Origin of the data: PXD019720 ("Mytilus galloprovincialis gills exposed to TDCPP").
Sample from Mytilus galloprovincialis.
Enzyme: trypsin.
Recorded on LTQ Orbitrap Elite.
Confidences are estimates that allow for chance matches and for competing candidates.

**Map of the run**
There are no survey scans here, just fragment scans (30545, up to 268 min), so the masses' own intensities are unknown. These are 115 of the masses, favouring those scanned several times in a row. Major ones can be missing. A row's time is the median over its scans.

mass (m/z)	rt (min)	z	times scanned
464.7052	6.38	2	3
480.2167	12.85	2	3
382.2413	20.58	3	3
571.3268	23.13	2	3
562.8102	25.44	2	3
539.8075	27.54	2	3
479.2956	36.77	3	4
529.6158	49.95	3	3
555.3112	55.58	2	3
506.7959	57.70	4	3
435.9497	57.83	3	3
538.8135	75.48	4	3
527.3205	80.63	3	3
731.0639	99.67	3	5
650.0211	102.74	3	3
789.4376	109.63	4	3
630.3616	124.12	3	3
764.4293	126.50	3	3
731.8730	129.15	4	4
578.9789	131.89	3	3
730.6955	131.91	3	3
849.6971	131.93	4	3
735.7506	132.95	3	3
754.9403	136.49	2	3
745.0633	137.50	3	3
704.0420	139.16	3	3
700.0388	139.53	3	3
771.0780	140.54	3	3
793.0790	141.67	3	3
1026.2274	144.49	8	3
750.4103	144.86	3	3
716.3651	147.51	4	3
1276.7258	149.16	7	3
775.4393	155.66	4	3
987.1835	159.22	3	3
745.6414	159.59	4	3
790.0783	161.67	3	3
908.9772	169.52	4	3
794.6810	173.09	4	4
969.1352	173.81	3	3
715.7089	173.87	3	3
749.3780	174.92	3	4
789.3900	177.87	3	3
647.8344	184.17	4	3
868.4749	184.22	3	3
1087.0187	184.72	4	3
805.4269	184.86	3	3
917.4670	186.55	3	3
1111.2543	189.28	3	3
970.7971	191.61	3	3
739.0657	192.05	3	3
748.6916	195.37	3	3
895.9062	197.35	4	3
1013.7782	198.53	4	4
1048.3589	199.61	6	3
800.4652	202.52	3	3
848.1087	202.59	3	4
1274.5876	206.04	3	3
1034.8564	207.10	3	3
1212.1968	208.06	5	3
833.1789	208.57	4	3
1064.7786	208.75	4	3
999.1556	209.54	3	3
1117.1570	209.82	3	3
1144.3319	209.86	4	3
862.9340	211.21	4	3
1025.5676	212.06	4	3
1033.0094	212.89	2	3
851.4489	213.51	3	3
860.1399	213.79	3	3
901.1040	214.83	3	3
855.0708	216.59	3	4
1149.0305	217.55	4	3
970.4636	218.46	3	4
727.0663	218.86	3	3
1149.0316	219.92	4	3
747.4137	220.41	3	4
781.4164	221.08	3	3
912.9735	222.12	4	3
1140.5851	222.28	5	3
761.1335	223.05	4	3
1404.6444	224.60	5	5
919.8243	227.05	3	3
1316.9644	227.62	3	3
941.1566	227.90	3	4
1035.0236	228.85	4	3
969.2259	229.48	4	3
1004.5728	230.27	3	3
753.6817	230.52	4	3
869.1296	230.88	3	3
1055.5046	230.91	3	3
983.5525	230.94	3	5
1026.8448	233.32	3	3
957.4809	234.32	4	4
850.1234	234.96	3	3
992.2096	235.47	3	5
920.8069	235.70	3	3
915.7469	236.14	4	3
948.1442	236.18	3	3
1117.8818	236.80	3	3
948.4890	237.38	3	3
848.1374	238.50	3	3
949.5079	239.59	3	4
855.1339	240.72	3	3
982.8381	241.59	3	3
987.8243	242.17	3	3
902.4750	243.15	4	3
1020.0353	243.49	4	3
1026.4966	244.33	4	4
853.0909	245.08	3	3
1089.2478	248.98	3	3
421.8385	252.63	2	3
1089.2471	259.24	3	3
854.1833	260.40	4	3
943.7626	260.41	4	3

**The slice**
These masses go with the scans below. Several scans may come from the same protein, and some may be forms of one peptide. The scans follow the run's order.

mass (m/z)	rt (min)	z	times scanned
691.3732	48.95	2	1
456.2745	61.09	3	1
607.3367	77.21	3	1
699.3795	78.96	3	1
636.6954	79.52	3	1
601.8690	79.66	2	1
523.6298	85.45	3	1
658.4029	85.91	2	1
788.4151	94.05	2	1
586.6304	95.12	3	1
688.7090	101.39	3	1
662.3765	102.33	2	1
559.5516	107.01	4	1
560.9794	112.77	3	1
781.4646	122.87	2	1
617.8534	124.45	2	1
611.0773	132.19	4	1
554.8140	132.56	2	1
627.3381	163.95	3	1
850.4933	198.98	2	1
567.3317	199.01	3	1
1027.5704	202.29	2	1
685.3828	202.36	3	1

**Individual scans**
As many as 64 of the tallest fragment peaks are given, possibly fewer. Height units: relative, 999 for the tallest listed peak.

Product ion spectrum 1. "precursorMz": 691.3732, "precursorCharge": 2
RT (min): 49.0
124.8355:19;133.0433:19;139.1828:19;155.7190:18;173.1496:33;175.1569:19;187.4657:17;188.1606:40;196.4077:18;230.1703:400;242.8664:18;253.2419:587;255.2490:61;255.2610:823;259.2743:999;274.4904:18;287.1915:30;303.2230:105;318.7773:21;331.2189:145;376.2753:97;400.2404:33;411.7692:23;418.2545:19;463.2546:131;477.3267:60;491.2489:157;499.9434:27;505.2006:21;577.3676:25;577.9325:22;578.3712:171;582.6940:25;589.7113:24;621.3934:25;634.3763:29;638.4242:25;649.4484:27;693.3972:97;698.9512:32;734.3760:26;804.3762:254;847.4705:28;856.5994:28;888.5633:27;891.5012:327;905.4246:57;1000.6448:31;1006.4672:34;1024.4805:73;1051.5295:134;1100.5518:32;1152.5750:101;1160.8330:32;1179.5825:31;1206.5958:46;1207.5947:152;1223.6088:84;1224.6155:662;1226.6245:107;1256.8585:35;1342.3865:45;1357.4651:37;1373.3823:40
Peak labels:
* 376.28 = y1 +K[+229.1629]
* 477.33 = y2 +T
* 578.37 = y3 +T
* 693.40 = y4 +D
* 891.50 = y6 +PT
* 1051.53 = y7 +C[+57.0215]
* 331.22 = b1 +[+229.1629]-T
* 491.25 = b2 +C[+57.0215]
* 804.38 = b5 +PTD
* 905.42 = b6 +T
* 1006.47 = b7 +T
* 303.22 = a1
* 463.25 = a2
* 133.04 = imm C(cam)
* 230.17 = intact tag
Peptide call: [+229.1629]-TC[+57.0215]PTDTTK[+229.1629] [very strong, 99%]
From: Uncharacterized protein (MGAL_10B031612, A0A8B6EJW0)

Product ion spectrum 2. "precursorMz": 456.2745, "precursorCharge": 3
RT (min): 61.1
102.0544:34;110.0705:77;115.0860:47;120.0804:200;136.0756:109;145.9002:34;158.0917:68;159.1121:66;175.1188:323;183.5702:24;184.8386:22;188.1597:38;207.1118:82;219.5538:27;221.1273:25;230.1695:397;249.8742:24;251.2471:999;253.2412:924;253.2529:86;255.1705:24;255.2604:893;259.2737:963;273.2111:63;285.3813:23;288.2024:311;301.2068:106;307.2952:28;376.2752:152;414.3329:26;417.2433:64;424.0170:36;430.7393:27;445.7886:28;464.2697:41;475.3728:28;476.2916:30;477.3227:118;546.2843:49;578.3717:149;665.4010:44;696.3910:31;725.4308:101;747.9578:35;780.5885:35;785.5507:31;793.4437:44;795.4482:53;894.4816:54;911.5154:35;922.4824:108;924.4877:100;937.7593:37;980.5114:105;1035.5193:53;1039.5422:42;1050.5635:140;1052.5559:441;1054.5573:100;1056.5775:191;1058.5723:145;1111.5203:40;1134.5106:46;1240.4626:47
Peak labels:
* 175.12 = y1 +R
* 288.20 = y2 +L
* 417.24 = y3 +E
* 546.28 = y4 +E
* 301.21 = b1 +[+229.1629]-A
* 464.27 = b2 +Y
* 158.09 = y1-NH3
* 273.21 = a1
* 102.05 = imm E
* 136.08 = imm Y
* 230.17 = intact tag
Peptide call: [+229.1629]-AYK[+229.1629]EELR [strong, 90%]
From: Dynein regulatry complex protein 1 (MGAL_10B004609, A0A8B6DGU4)

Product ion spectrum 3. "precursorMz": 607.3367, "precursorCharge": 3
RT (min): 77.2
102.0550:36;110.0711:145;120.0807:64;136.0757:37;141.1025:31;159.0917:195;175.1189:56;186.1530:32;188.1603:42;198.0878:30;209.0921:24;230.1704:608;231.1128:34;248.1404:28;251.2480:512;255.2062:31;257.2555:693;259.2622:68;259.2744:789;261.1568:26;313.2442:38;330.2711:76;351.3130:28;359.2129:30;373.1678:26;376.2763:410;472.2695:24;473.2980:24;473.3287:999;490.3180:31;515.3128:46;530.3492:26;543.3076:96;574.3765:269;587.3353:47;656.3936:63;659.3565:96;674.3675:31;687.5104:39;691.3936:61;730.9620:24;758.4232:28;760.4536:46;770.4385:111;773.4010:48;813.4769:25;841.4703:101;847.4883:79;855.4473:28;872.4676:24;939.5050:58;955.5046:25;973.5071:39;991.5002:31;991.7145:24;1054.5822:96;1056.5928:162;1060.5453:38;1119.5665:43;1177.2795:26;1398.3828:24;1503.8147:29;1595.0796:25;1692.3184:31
Peak labels:
* 376.28 = y1 +K[+229.1629]
* 473.33 = y2 +P
* 574.38 = y3 +T
* 760.45 = y4 +W
* 847.49 = y5 +S
* 758.42 = b5
* 872.47 = b6 +N
* 973.51 = b7 +T
* 1060.55 = b8 +S
* 855.45 = b6-NH3
* 955.50 = b7-H2O
* 587.34 = DK[+229.1629]N internal
* 659.36 = GEDK[+229.1629] internal
* 102.06 = imm E
* 159.09 = imm W
* 230.17 = intact tag
Peptide call: VGEDK[+229.1629]NTSWTPK[+229.1629] [very strong, 99%]
From: Peptidase S9 prolyl oligopeptidase catalytic domain-containing protein (MGAL_10B015436, A0A8B6CZV8)

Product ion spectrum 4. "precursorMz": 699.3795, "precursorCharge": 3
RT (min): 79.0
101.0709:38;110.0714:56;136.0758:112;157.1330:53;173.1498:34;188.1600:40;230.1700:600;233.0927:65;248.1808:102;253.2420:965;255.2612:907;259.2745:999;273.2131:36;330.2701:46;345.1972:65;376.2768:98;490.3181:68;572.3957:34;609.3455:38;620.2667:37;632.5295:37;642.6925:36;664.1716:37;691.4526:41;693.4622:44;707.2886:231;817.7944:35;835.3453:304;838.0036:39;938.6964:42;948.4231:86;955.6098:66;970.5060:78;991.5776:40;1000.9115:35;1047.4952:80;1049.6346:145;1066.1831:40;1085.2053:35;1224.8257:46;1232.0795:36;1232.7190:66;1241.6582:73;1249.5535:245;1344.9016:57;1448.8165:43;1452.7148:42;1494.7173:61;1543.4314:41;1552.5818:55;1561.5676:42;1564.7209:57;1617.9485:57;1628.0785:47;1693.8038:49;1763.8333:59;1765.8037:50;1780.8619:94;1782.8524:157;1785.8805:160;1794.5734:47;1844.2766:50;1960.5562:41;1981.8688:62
Peak labels:
* 376.28 = y1 +K[+229.1629]
* 490.32 = y2 +N
* 1049.63 = y5 +SDK[+229.1629]
* 345.20 = b1 +[+229.1629]-D
* 707.29 = b4 +SC[+57.0215]D
* 835.35 = b5 +Q
* 948.42 = b6 +L
* 1047.50 = b7 +V
* 1249.55 = b9 +SD
* 101.07 = imm Q
* 230.17 = intact tag
Peptide call: [+229.1629]-DSC[+57.0215]DQLVSDK[+229.1629]NK[+229.1629] [very strong, 99%]
From: Dynein regulatry complex protein 1 (MGAL_10B004609, A0A8B6DGU4)

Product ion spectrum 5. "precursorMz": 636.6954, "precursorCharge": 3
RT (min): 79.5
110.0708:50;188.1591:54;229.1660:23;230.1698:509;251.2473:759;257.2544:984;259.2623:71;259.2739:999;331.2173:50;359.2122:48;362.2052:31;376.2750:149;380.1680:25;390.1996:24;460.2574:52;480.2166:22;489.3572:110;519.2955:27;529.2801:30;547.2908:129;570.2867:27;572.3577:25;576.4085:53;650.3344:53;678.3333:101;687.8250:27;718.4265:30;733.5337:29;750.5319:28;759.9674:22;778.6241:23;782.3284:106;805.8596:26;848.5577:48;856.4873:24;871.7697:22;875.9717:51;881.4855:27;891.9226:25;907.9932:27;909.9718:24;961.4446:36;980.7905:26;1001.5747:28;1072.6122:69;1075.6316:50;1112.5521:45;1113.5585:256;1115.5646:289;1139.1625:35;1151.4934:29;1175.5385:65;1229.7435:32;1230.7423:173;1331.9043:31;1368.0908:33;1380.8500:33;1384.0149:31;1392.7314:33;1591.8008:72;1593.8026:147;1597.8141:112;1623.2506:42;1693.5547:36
Peak labels:
* 376.28 = y1 +K[+229.1629]
* 733.53 = y2 +K[+229.1629]
* 848.56 = y3 +D
* 1230.74 = y7
* 359.21 = b1 +[+229.1629]-E
* 460.26 = b2 +T
* 547.29 = b3 +S
* 678.33 = b4 +M
* 961.44 = b7 +PGE
* 1175.54 = b9 +VD
* 529.28 = b3-H2O
* 331.22 = a1
* 519.30 = a3
* 650.33 = a4
* 230.17 = intact tag
Peptide call: [+229.1629]-ETSMPGEVDK[+229.1629]K[+229.1629] [strong, 90%]
From: Lissencephaly-1 homolog (MGAL_10B066324, A0A8B6GU85)

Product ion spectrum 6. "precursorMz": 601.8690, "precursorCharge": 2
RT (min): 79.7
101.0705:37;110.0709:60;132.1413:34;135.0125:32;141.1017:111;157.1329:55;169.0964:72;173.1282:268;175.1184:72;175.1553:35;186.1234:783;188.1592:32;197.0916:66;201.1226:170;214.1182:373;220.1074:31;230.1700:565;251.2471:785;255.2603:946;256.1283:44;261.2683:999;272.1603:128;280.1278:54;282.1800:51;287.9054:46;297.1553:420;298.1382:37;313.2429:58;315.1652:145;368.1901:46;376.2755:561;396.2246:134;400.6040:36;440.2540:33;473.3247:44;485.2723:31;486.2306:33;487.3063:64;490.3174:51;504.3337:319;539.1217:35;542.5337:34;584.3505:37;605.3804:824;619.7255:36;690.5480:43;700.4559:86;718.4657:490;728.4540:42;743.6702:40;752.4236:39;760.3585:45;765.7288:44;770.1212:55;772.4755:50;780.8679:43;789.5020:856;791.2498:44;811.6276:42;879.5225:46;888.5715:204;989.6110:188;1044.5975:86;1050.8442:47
Peak labels:
* 376.28 = y1 +K[+229.1629]
* 504.33 = y2 +Q
* 605.38 = y3 +T
* 718.47 = y4 +L
* 789.50 = y5 +A
* 888.57 = y6 +V
* 989.61 = y7 +T
* 214.12 = b2 +NV
* 315.17 = b3 +T
* 485.27 = b5 +VA
* 487.31 = y2-NH3
* 700.46 = y4-H2O
* 772.48 = y5-NH3
* 197.09 = b2-NH3
* 297.16 = b3-H2O
* 298.14 = b3-NH3
* 396.22 = b4-H2O
* 186.12 = a2
* 173.13 = VT-CO internal
* 201.12 = VT internal
* 272.16 = TVA internal
* 101.07 = imm Q
* 230.17 = intact tag
Peptide call: NVTVALTQK[+229.1629] [very strong, 99%]
From: aldehyde dehydrogenase (NAD(+)) (MGAL_10B044664, A0A8B6CHV9)

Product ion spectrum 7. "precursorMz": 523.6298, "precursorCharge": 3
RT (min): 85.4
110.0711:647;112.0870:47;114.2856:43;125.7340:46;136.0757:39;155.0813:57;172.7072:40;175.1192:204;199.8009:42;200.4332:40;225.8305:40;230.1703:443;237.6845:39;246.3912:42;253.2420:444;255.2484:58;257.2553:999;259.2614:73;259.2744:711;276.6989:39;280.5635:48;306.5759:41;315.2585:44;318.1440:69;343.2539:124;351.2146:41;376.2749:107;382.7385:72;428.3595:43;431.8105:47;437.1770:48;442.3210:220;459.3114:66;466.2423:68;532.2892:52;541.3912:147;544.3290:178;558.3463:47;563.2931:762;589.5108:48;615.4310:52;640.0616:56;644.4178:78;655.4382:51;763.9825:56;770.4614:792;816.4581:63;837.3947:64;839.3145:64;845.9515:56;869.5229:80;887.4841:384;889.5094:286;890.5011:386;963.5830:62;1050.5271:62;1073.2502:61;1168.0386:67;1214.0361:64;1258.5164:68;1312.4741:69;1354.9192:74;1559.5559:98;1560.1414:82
Peak labels:
* 175.12 = y1 +R
* 466.24 = y4 +GYA
* 563.29 = y5 +P
* 343.25 = b1 +[+229.1629]-L
* 442.32 = b2 +V
* 541.39 = b3 +V
* 655.44 = b4 +N
* 770.46 = b5 +D
* 869.52 = b6 +V
* 315.26 = a1
* 318.14 = PGY internal
* 110.07 = imm H
* 112.09 = imm R-NH3
* 136.08 = imm Y
* 230.17 = intact tag
Peptide call: [+229.1629]-LVVNDVHPGYAR [very strong, 99%]
From: CARD domain-containing protein (MGAL_10B000820, A0A8B6F939)

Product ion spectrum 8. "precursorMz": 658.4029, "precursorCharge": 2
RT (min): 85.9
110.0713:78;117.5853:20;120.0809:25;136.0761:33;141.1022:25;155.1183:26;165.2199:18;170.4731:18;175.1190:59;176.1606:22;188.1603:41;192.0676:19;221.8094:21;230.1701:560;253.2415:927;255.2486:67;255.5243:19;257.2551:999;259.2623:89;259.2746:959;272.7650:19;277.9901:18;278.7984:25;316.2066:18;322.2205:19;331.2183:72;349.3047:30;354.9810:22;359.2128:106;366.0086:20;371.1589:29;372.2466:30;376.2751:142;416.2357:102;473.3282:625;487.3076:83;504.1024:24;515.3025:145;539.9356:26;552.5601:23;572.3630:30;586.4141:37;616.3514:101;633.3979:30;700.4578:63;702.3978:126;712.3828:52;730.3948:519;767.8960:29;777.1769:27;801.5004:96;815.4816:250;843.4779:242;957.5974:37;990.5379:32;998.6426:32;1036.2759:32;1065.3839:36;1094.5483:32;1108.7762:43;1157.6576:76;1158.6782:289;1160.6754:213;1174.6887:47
Peak labels:
* 376.28 = y1 +K[+229.1629]
* 473.33 = y2 +P
* 586.41 = y3 +I
* 700.46 = y4 +N
* 801.50 = y5 +T
* 957.60 = y7 +GV
* 359.21 = b1 +[+229.1629]-E
* 416.24 = b2 +G
* 515.30 = b3 +V
* 616.35 = b4 +T
* 730.39 = b5 +N
* 843.48 = b6 +I
* 712.38 = b5-H2O
* 331.22 = a1
* 487.31 = a3
* 702.40 = a5
* 815.48 = a6
* 230.17 = intact tag
Peptide call: [+229.1629]-EGVTNIPK[+229.1629] [very strong, 99%]
From: Uncharacterized protein (MGAL_10B058579, A0A8B6CFP2)

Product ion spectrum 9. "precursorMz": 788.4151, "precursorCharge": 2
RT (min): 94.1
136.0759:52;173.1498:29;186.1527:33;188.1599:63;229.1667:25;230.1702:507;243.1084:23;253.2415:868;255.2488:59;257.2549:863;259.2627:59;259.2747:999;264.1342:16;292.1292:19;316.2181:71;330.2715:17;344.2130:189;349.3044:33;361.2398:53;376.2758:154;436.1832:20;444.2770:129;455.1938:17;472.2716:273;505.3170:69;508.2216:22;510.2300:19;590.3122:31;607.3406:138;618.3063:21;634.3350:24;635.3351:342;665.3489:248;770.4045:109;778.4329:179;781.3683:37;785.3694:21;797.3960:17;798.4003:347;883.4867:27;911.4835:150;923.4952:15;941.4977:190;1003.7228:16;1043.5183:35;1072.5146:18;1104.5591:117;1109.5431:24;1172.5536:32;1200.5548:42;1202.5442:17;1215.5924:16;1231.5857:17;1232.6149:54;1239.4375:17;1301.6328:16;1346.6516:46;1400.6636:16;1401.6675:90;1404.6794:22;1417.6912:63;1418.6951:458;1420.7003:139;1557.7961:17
Peak labels:
* 376.28 = y1 +K[+229.1629]
* 505.32 = y2 +E
* 665.35 = y3 +C[+57.0215]
* 778.43 = y4 +I
* 941.50 = y5 +Y
* 1104.56 = y6 +Y
* 1232.61 = y7 +Q
* 344.21 = b1 +[+229.1629]-N
* 472.27 = b2 +Q
* 635.34 = b3 +Y
* 798.40 = b4 +Y
* 911.48 = b5 +I
* 1200.55 = b7 +C[+57.0215]E
* 1215.59 = y7-NH3
* 618.31 = b3-NH3
* 781.37 = b4-NH3
* 316.22 = a1
* 444.28 = a2
* 607.34 = a3
* 770.40 = a4
* 883.49 = a5
* 1172.55 = a7
* 455.19 = QYY internal
* 136.08 = imm Y
* 230.17 = intact tag
Peptide call: [+229.1629]-NQYYIC[+57.0215]EK[+229.1629] [very strong, 99%]
From: C-type lectin superfamily 17 member A (MGAL_10B059487, A0A8B6EA68)

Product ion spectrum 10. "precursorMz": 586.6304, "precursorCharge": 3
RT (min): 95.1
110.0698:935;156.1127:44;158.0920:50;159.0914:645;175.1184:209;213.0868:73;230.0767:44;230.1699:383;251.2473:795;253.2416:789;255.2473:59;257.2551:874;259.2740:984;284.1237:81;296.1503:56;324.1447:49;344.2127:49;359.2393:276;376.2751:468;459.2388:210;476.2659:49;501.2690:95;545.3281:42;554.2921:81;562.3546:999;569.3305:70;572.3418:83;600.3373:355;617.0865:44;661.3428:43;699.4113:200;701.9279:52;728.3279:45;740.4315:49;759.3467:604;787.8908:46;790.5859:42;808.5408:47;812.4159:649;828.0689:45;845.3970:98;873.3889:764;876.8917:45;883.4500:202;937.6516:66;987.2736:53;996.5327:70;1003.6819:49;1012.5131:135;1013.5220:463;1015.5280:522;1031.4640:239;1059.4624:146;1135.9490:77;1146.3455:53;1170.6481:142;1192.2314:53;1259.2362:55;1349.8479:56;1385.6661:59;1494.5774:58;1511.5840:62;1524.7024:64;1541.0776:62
Peak labels:
* 376.28 = y1 +K[+229.1629]
* 562.35 = y2 +W
* 699.41 = y3 +H
* 344.21 = b1 +[+229.1629]-N
* 459.24 = b2 +D
* 759.35 = b5 +QGD
* 873.39 = b6 +N
* 1059.46 = b7 +W
* 545.33 = y2-NH3
* 845.40 = a6
* 110.07 = imm H
* 159.09 = imm W
* 230.17 = intact tag
Peptide call: [+229.1629]-NDQGDNWHWK[+229.1629] [very strong, 99%]
From: EF-hand domain-containing protein 1 (MGAL_10B034900, A0A8B6DR40)

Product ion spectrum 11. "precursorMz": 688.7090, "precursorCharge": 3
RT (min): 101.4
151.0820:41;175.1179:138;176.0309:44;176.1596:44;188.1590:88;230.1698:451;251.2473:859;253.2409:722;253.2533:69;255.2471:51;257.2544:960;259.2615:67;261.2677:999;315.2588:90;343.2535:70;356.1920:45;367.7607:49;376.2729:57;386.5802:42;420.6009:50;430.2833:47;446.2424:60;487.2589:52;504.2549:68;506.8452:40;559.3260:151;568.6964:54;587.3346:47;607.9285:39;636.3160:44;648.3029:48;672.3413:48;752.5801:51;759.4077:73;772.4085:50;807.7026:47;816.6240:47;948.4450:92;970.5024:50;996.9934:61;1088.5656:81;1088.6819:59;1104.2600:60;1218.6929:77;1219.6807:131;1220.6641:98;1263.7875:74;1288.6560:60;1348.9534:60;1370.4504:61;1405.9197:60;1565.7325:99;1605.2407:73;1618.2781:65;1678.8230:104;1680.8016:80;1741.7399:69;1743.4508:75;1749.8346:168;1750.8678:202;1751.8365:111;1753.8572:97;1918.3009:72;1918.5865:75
Peak labels:
* 175.12 = y1 +R
* 487.26 = y5
* 672.34 = y7 +NA
* 948.45 = y9 +EF
* 343.25 = b1 +[+229.1629]-L
* 430.28 = b2 +S
* 559.33 = b3 +E
* 759.41 = b5 +AE
* 356.19 = y3-NH3
* 315.26 = a1
* 230.17 = intact tag
Peptide call: [+229.1629]-LSEAEK[+229.1629]EFNAGGPTR [strong, 90%]
From: Lissencephaly-1 homolog (MGAL_10B066324, A0A8B6GU85)

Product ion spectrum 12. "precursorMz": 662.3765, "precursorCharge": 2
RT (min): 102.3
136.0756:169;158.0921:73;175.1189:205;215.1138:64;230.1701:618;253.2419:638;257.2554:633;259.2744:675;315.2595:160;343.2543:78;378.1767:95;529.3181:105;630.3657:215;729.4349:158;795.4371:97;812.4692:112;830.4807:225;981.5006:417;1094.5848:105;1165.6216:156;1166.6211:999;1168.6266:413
Peak labels:
* 175.12 = y1 +R
* 795.44 = y7
* 981.50 = y9 +GE
* 343.25 = b1 +[+229.1629]-I
* 529.32 = b3 +GE
* 630.37 = b4 +T
* 729.43 = b5 +V
* 830.48 = b6 +T
* 158.09 = y1-NH3
* 215.11 = y2-NH3
* 378.18 = y3-NH3
* 812.47 = b6-H2O
* 315.26 = a1
* 136.08 = imm Y
* 230.17 = intact tag
Peptide call: [+229.1629]-IGETVTVYGR [very strong, 99%]
From: EF-hand domain-containing protein 1 (MGAL_10B034900, A0A8B6DR40)

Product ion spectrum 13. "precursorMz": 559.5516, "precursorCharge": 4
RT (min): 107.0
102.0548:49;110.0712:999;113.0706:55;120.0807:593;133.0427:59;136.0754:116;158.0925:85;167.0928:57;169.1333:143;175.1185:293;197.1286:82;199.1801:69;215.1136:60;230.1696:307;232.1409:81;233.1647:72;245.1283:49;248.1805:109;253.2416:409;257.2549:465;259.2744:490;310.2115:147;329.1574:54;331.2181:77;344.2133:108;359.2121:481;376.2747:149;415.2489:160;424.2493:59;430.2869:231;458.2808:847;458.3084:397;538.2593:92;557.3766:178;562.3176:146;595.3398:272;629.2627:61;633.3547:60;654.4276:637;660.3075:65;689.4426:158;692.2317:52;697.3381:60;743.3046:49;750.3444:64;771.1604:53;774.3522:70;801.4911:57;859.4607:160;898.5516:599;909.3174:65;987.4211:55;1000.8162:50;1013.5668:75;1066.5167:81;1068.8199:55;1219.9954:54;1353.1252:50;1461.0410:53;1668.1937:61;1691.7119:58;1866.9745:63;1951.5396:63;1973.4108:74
Peak labels:
* 175.12 = y1 +R
* 232.14 = y2 +G
* 458.31 = y4 +LI
* 557.38 = y5 +V
* 654.43 = y6 +P
* 801.49 = y7 +F
* 898.55 = y8 +P
* 1013.57 = y9 +D
* 359.21 = b1 +[+229.1629]-E
* 458.28 = b2 +V
* 595.34 = b3 +H
* 1066.52 = b8
* 158.09 = y1-NH3
* 215.11 = y2-NH3
* 331.22 = a1
* 430.29 = a2
* 169.13 = PV-CO internal
* 197.13 = PV internal
* 245.13 = PF internal
* 310.21 = PVL internal
* 329.16 = DGR internal
* 102.05 = imm E
* 110.07 = imm H
* 120.08 = imm F
* 230.17 = intact tag
Peptide call: [+229.1629]-EVHNANDGRDPFPVLIGR [very strong, 99%]
From: EF-hand domain-containing protein 1 (MGAL_10B034900, A0A8B6DR40)

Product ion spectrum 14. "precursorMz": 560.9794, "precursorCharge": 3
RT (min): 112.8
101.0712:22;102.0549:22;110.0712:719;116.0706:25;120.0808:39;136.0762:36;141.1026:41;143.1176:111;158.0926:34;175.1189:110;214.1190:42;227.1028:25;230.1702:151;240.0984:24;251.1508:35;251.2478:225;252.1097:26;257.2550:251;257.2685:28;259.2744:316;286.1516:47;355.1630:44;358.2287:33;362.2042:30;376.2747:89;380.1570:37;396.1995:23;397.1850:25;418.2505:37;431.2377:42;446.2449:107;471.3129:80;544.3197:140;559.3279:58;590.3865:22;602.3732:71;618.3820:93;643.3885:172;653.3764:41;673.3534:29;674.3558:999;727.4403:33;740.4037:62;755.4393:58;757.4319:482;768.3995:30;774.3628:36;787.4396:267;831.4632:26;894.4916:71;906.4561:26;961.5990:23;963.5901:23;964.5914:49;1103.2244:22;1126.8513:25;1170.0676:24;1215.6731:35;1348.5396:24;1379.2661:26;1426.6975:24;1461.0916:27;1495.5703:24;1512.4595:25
Peak labels:
* 175.12 = y1 +R
* 431.24 = y3 +QQ
* 544.32 = y4 +L
* 643.39 = y5 +V
* 757.43 = y6 +N
* 894.49 = y7 +H
* 446.24 = b2 +[+229.1629]-SE
* 559.33 = b3 +L
* 674.36 = b4 +D
* 787.44 = b5 +L
* 158.09 = y1-NH3
* 286.15 = y2-NH3
* 740.40 = y6-NH3
* 418.25 = a2
* 214.12 = NV internal
* 251.15 = LH internal
* 252.11 = HN internal
* 101.07 = imm Q
* 102.05 = imm E
* 110.07 = imm H
* 230.17 = intact tag
Peptide call: [+229.1629]-SELDLHNVLQQR [very strong, 99%]
From: Hsp70-interacting protein (MGAL_10B089606, A0A8B6FKJ0)

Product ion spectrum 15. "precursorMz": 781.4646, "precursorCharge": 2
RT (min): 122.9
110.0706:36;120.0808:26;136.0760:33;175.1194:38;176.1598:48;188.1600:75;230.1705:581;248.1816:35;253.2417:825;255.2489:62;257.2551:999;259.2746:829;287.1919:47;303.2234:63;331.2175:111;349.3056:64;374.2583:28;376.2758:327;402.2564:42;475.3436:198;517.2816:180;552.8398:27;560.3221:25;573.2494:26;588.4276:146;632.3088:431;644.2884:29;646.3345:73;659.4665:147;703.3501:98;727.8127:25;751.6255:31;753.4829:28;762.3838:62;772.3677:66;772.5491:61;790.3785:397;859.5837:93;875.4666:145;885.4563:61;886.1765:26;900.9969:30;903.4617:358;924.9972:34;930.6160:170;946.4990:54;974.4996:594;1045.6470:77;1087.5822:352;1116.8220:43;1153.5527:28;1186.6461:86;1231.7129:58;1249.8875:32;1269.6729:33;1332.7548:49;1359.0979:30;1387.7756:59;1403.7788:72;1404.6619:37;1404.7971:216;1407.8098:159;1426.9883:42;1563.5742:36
Peak labels:
* 376.28 = y1 +K[+229.1629]
* 475.34 = y2 +V
* 588.43 = y3 +L
* 659.47 = y4 +A
* 772.55 = y5 +L
* 859.58 = y6 +S
* 930.62 = y7 +A
* 1045.65 = y8 +D
* 1231.71 = y10 +AD
* 331.22 = b1 +[+229.1629]-T
* 402.26 = b2 +A
* 517.28 = b3 +D
* 632.31 = b4 +D
* 703.35 = b5 +A
* 790.38 = b6 +S
* 903.46 = b7 +L
* 974.50 = b8 +A
* 1087.58 = b9 +L
* 1186.65 = b10 +V
* 772.37 = b6-H2O
* 885.46 = b7-H2O
* 303.22 = a1
* 374.26 = a2
* 762.38 = a6
* 875.47 = a7
* 946.50 = a8
* 230.17 = intact tag
Peptide call: [+229.1629]-TADDASLALVK[+229.1629] [very strong, 99%]
From: Dolichyl-diphosphooligosaccharide--protein glycosyltransferase 48 kDa subunit (MGAL_10B064846, A0A8B6EYM9)

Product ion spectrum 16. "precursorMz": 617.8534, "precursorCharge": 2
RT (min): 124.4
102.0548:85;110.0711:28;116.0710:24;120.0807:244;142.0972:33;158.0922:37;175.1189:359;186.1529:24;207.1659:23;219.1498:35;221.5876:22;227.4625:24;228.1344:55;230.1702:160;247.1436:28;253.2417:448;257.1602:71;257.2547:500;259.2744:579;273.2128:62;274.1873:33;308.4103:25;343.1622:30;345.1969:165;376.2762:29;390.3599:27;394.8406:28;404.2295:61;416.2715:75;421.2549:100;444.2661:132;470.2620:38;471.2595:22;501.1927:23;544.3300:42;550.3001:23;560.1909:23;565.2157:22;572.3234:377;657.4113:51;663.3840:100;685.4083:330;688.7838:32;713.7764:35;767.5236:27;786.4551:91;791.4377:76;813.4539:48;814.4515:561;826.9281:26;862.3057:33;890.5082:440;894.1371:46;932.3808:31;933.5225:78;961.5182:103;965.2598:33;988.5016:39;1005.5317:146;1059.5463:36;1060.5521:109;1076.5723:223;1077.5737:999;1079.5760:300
Peak labels:
* 175.12 = y1 +R
* 274.19 = y2 +V
* 421.25 = y3 +F
* 550.30 = y4 +E
* 663.38 = y5 +L
* 791.44 = y6 +Q
* 890.51 = y7 +V
* 345.20 = b1 +[+229.1629]-D
* 444.27 = b2 +V
* 572.32 = b3 +Q
* 685.41 = b4 +L
* 814.45 = b5 +E
* 961.52 = b6 +F
* 158.09 = y1-NH3
* 257.16 = y2-NH3
* 404.23 = y3-NH3
* 416.27 = a2
* 544.33 = a3
* 657.41 = a4
* 786.46 = a5
* 933.52 = a6
* 219.15 = FV-CO internal
* 228.13 = VQ internal
* 247.14 = FV internal
* 470.26 = VQLE internal
* 102.05 = imm E
* 120.08 = imm F
* 230.17 = intact tag
Peptide call: [+229.1629]-DVQLEFVR [very strong, 99%]
From: Dolichyl-diphosphooligosaccharide--protein glycosyltransferase 48 kDa subunit (MGAL_10B064846, A0A8B6EYM9)

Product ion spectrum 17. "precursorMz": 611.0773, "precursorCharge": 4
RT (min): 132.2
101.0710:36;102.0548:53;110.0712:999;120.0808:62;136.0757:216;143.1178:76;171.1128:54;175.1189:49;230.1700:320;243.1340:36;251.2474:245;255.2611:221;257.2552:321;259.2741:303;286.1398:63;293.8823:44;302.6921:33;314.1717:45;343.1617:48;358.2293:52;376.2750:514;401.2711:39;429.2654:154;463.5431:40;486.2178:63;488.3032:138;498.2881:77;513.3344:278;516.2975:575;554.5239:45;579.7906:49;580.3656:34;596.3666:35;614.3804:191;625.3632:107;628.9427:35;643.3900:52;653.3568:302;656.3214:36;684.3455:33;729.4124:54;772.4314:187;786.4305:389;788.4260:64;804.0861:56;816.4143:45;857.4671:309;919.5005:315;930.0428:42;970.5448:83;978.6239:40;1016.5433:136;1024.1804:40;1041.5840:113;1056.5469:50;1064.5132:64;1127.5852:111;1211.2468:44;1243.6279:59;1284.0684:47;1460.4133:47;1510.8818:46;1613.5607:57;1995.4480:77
Peak labels:
* 376.28 = y1 +K[+229.1629]
* 513.33 = y2 +H
* 614.38 = y3 +T
* 729.41 = y4 +D
* 786.43 = y5 +G
* 857.47 = y6 +A
* 970.54 = y7 +L
* 1041.58 = y8 +A
* 358.23 = b2 +[+229.1629]-AG
* 429.27 = b3 +A
* 516.30 = b4 +S
* 653.36 = b5 +H
* 816.41 = b6 +Y
* 579.79 = b10++
* 596.37 = y3-H2O
* 498.29 = b4-H2O
* 401.27 = a3
* 488.30 = a4
* 625.36 = a5
* 788.43 = a6
* 143.12 = GI-CO internal
* 171.11 = GI internal
* 243.13 = LE internal
* 286.14 = IGD internal
* 314.17 = LEA internal
* 343.16 = GIGD internal
* 102.05 = imm E
* 110.07 = imm H
* 136.08 = imm Y
* 230.17 = intact tag
Peptide call: [+229.1629]-AGASHYGIGDLEALAGDTHK[+229.1629] [very strong, 99%]
From: Peptidase S9 prolyl oligopeptidase catalytic domain-containing protein (MGAL_10B015436, A0A8B6CZV8)

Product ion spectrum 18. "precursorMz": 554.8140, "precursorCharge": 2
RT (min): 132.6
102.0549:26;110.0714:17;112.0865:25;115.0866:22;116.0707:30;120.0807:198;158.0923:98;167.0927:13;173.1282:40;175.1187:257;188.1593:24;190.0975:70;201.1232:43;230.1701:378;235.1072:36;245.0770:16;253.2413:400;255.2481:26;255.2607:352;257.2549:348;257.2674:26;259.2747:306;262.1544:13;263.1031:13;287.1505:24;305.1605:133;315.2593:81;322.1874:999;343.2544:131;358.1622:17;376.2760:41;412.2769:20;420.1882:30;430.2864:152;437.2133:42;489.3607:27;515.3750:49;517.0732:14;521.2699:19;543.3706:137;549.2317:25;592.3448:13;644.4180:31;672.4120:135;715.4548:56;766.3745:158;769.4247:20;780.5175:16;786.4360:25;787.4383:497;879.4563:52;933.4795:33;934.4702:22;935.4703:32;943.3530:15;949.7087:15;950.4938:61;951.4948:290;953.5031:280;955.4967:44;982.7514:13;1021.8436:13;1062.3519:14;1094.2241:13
Peak labels:
* 175.12 = y1 +R
* 322.19 = y2 +F
* 437.21 = y3 +D
* 766.37 = y6 +SLE
* 343.25 = b1 +[+229.1629]-I
* 430.29 = b2 +S
* 543.37 = b3 +L
* 672.41 = b4 +E
* 787.44 = b5 +D
* 158.09 = y1-NH3
* 305.16 = y2-NH3
* 420.19 = y3-NH3
* 549.23 = y4-NH3
* 412.28 = b2-H2O
* 769.42 = b5-H2O
* 315.26 = a1
* 515.38 = a3
* 644.42 = a4
* 173.13 = SL-CO internal
* 201.12 = SL internal
* 235.11 = DF-CO internal
* 245.08 = ED internal
* 263.10 = DF internal
* 358.16 = LED internal
* 102.05 = imm E
* 112.09 = imm R-NH3
* 120.08 = imm F
* 230.17 = intact tag
Peptide call: [+229.1629]-ISLEDFR [very strong, 98%]
From: EF-hand domain-containing protein 1 (MGAL_10B034900, A0A8B6DR40)

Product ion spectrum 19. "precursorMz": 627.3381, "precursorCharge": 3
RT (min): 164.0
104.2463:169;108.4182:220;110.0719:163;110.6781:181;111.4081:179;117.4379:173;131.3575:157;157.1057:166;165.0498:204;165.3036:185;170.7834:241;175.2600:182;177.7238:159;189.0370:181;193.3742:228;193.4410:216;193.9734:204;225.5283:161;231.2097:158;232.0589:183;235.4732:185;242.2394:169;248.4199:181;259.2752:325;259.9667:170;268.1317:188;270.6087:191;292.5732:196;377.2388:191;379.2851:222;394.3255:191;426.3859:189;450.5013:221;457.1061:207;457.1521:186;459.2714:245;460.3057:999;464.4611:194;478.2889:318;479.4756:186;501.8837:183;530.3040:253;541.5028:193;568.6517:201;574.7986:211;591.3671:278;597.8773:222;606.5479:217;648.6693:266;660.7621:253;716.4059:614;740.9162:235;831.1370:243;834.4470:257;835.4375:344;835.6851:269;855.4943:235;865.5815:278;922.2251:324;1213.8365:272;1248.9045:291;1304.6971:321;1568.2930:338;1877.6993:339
Peak labels:
* 459.27 = y4
* 530.30 = y5 +A
* 716.41 = y7 +SV
* 377.24 = b1 +[+229.1629]-F
* 478.29 = b2 +T
* 591.37 = b3 +L
* 835.44 = b5 +ED
Peptide call: [+229.1629]-FTLEDTDLSVANAVR [strong, 90%]
From: DNA-directed RNA polymerase II subunit RPB3 (MGAL_10B076734, A0A8B6GIV3)

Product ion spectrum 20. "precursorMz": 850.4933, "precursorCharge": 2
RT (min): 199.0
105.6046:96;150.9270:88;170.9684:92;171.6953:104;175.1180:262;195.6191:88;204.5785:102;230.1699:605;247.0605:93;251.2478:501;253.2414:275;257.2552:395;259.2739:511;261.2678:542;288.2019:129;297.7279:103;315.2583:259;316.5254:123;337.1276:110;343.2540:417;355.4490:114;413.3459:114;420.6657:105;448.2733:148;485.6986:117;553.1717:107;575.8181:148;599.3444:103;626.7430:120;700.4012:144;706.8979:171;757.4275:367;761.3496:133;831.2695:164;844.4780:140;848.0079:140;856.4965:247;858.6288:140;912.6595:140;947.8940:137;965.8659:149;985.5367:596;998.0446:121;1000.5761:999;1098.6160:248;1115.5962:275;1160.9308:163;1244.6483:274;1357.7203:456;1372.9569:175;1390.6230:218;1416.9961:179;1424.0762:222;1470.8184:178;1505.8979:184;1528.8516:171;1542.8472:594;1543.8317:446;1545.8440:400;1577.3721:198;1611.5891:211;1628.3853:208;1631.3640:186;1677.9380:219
Peak labels:
* 175.12 = y1 +R
* 288.20 = y2 +I
* 844.48 = y7
* 1000.58 = y9 +GV
* 1115.60 = y10 +D
* 1244.65 = y11 +E
* 1357.72 = y12 +I
* 343.25 = b1 +[+229.1629]-L
* 700.40 = b4 +IED
* 757.43 = b5 +G
* 856.50 = b6 +V
* 985.54 = b7 +E
* 1098.62 = b8 +L
* 315.26 = a1
* 230.17 = intact tag
Peptide call: [+229.1629]-LIEDGVELVTNIR [very strong, 99%]
From: Dynein regulatry complex protein 1 (MGAL_10B004609, A0A8B6DGU4)

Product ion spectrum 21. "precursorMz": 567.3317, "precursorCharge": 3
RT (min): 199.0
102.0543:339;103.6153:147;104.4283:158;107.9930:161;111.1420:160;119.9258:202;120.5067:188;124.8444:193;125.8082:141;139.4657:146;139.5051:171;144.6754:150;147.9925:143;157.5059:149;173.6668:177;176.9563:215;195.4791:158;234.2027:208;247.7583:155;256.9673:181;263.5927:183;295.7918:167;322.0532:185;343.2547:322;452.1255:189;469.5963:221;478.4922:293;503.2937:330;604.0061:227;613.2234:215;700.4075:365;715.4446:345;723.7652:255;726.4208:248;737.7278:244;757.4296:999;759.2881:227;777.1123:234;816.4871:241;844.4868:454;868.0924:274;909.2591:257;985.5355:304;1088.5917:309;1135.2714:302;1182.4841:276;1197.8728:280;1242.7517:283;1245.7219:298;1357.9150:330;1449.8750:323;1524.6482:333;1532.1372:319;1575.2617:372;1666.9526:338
The same neutral mass as scan 20, at another charge and at about the same time. Recurring here: scan 20's b1, b4, b5, b7 and y7.
Peak labels:
* 503.29 = y4
* 715.44 = y6 +LV
* 844.49 = y7 +E
* 343.25 = b1 +[+229.1629]-L
* 700.41 = b4 +IED
* 757.43 = b5 +G
* 985.54 = b7 +VE
* 102.05 = imm E
Peptide call: [+229.1629]-LIEDGVELVTNIR [very strong, 99%]
From: Dynein regulatry complex protein 1 (MGAL_10B004609, A0A8B6DGU4)

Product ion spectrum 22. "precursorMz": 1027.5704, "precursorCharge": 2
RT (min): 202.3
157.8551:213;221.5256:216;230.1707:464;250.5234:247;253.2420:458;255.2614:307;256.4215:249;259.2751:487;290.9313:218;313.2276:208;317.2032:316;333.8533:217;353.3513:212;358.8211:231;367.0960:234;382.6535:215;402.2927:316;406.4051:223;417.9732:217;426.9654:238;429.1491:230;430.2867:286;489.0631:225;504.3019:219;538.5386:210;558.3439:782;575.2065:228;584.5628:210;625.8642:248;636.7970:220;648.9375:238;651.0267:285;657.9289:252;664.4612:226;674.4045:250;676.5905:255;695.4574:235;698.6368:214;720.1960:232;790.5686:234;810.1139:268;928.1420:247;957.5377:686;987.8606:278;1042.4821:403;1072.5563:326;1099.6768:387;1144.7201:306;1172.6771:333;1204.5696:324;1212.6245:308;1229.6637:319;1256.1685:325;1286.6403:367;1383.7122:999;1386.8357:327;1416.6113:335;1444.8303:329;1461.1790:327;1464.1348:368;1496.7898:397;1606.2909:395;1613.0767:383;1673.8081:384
Peak labels:
* 957.54 = y8
* 1072.56 = y9 +D
* 1286.64 = y11 +VD
* 1383.71 = y12 +P
* 1496.79 = y13 +L
* 317.20 = b1 +[+229.1629]-S
* 430.29 = b2 +L
* 558.34 = b3 +Q
* 1212.62 = b9
* 402.29 = a2
* 230.17 = intact tag
Peptide call: [+229.1629]-SLQLPVDDDVINELVR [very strong, 99%]
From: EF-hand domain-containing protein 1 (MGAL_10B034900, A0A8B6DR40)

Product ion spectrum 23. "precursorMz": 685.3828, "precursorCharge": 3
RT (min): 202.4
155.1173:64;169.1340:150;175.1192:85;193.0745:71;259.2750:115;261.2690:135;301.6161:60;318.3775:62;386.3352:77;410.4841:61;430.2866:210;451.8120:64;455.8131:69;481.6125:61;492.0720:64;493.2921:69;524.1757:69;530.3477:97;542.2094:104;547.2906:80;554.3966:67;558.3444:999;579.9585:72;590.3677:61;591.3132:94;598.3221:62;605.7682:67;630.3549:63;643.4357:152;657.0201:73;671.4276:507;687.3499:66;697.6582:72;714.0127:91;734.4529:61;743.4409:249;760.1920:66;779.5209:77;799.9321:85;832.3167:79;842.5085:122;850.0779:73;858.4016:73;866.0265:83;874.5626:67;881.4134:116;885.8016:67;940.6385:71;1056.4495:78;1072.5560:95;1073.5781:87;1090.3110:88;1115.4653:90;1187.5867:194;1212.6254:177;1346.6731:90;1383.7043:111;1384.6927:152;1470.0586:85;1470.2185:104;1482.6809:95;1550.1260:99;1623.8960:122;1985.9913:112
Same neutral mass as scan 22, in a different charge state and at about the same time. Shared peaks include that scan's b2, b3, b9, y9 and y12.
Peak labels:
* 175.12 = y1 +R
* 630.35 = y5
* 743.44 = y6 +I
* 842.51 = y7 +V
* 1072.56 = y9 +DD
* 1187.59 = y10 +D
* 1383.70 = y12 +PV
* 430.29 = b2 +[+229.1629]-SL
* 558.34 = b3 +Q
* 671.43 = b4 +L
* 1212.63 = b9
* 530.35 = a3
* 643.44 = a4
* 542.21 = PVDDD internal
Peptide call: [+229.1629]-SLQLPVDDDVINELVR [very strong, 99%]
From: EF-hand domain-containing protein 1 (MGAL_10B034900, A0A8B6DR40)

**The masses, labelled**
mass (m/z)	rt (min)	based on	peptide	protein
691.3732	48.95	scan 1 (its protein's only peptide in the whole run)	[+229.1629]-TC[+57.0215]PTDTTK[+229.1629]	Uncharacterized protein (A0A8B6EJW0) (rests on one peptide)
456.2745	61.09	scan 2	[+229.1629]-AYK[+229.1629]EELR	Dynein regulatry complex protein 1 (A0A8B6DGU4)
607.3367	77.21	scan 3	VGEDK[+229.1629]NTSWTPK[+229.1629]	Peptidase S9 prolyl oligopeptidase catalytic domain-containing protein (A0A8B6CZV8)
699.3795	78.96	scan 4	[+229.1629]-DSC[+57.0215]DQLVSDK[+229.1629]NK[+229.1629]	Dynein regulatry complex protein 1 (A0A8B6DGU4)
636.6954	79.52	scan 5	[+229.1629]-ETSMPGEVDK[+229.1629]K[+229.1629]	Lissencephaly-1 homolog (A0A8B6GU85)
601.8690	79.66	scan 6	NVTVALTQK[+229.1629]	aldehyde dehydrogenase (NAD(+)) (A0A8B6CHV9)
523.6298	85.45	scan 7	[+229.1629]-LVVNDVHPGYAR	CARD domain-containing protein (A0A8B6F939)
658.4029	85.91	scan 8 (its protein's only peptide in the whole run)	[+229.1629]-EGVTNIPK[+229.1629]	Uncharacterized protein (A0A8B6CFP2) (rests on one peptide)
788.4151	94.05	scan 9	[+229.1629]-NQYYIC[+57.0215]EK[+229.1629]	C-type lectin superfamily 17 member A (A0A8B6EA68)
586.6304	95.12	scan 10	[+229.1629]-NDQGDNWHWK[+229.1629]	EF-hand domain-containing protein 1 (A0A8B6DR40)
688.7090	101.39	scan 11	[+229.1629]-LSEAEK[+229.1629]EFNAGGPTR	Lissencephaly-1 homolog (A0A8B6GU85)
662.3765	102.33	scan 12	[+229.1629]-IGETVTVYGR	EF-hand domain-containing protein 1 (A0A8B6DR40)
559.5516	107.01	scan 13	[+229.1629]-EVHNANDGRDPFPVLIGR	EF-hand domain-containing protein 1 (A0A8B6DR40)
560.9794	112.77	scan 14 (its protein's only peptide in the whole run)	[+229.1629]-SELDLHNVLQQR	Hsp70-interacting protein (A0A8B6FKJ0) (rests on one peptide)
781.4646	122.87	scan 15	[+229.1629]-TADDASLALVK[+229.1629]	Dolichyl-diphosphooligosaccharide--protein glycosyltransferase 48 kDa subunit (A0A8B6EYM9)
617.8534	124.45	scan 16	[+229.1629]-DVQLEFVR	Dolichyl-diphosphooligosaccharide--protein glycosyltransferase 48 kDa subunit (A0A8B6EYM9)
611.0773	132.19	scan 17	[+229.1629]-AGASHYGIGDLEALAGDTHK[+229.1629]	Peptidase S9 prolyl oligopeptidase catalytic domain-containing protein (A0A8B6CZV8)
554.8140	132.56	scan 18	[+229.1629]-ISLEDFR	EF-hand domain-containing protein 1 (A0A8B6DR40)
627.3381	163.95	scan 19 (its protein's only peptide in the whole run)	[+229.1629]-FTLEDTDLSVANAVR	DNA-directed RNA polymerase II subunit RPB3 (A0A8B6GIV3) (rests on one peptide)
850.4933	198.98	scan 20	[+229.1629]-LIEDGVELVTNIR	Dynein regulatry complex protein 1 (A0A8B6DGU4)
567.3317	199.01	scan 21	[+229.1629]-LIEDGVELVTNIR	Dynein regulatry complex protein 1 (A0A8B6DGU4)
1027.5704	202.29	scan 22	[+229.1629]-SLQLPVDDDVINELVR	EF-hand domain-containing protein 1 (A0A8B6DR40)
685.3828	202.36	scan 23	[+229.1629]-SLQLPVDDDVINELVR	EF-hand domain-containing protein 1 (A0A8B6DR40)

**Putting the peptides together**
- Scans 2, 4, 20 and 21: 3 peptides of Dynein regulatry complex protein 1 (MGAL_10B004609, A0A8B6DGU4). These scans cover residues 73-85, 149-160 and 204-210 of its 735 residues.
- Scans 3 and 17: 2 peptides of Peptidase S9 prolyl oligopeptidase catalytic domain-containing protein (MGAL_10B015436, A0A8B6CZV8). These scans cover residues 93-104 and 551-570 of its 687 residues.
- Scans 5 and 11: 2 peptides of Lissencephaly-1 homolog (MGAL_10B066324, A0A8B6GU85). These scans cover residues 34-44 and 70-84 of its 412 residues.
- Scans 10, 12, 13, 18, 22 and 23: 5 peptides of EF-hand domain-containing protein 1 (MGAL_10B034900, A0A8B6DR40). These scans cover residues 1307-1316, 1429-1446, 1483-1492, 1757-1772 and 1782-1788 of its 1794 residues.
- Scans 15 and 16: 2 peptides of Dolichyl-diphosphooligosaccharide--protein glycosyltransferase 48 kDa subunit (MGAL_10B064846, A0A8B6EYM9). These scans cover residues 58-68 and 331-338 of its 447 residues.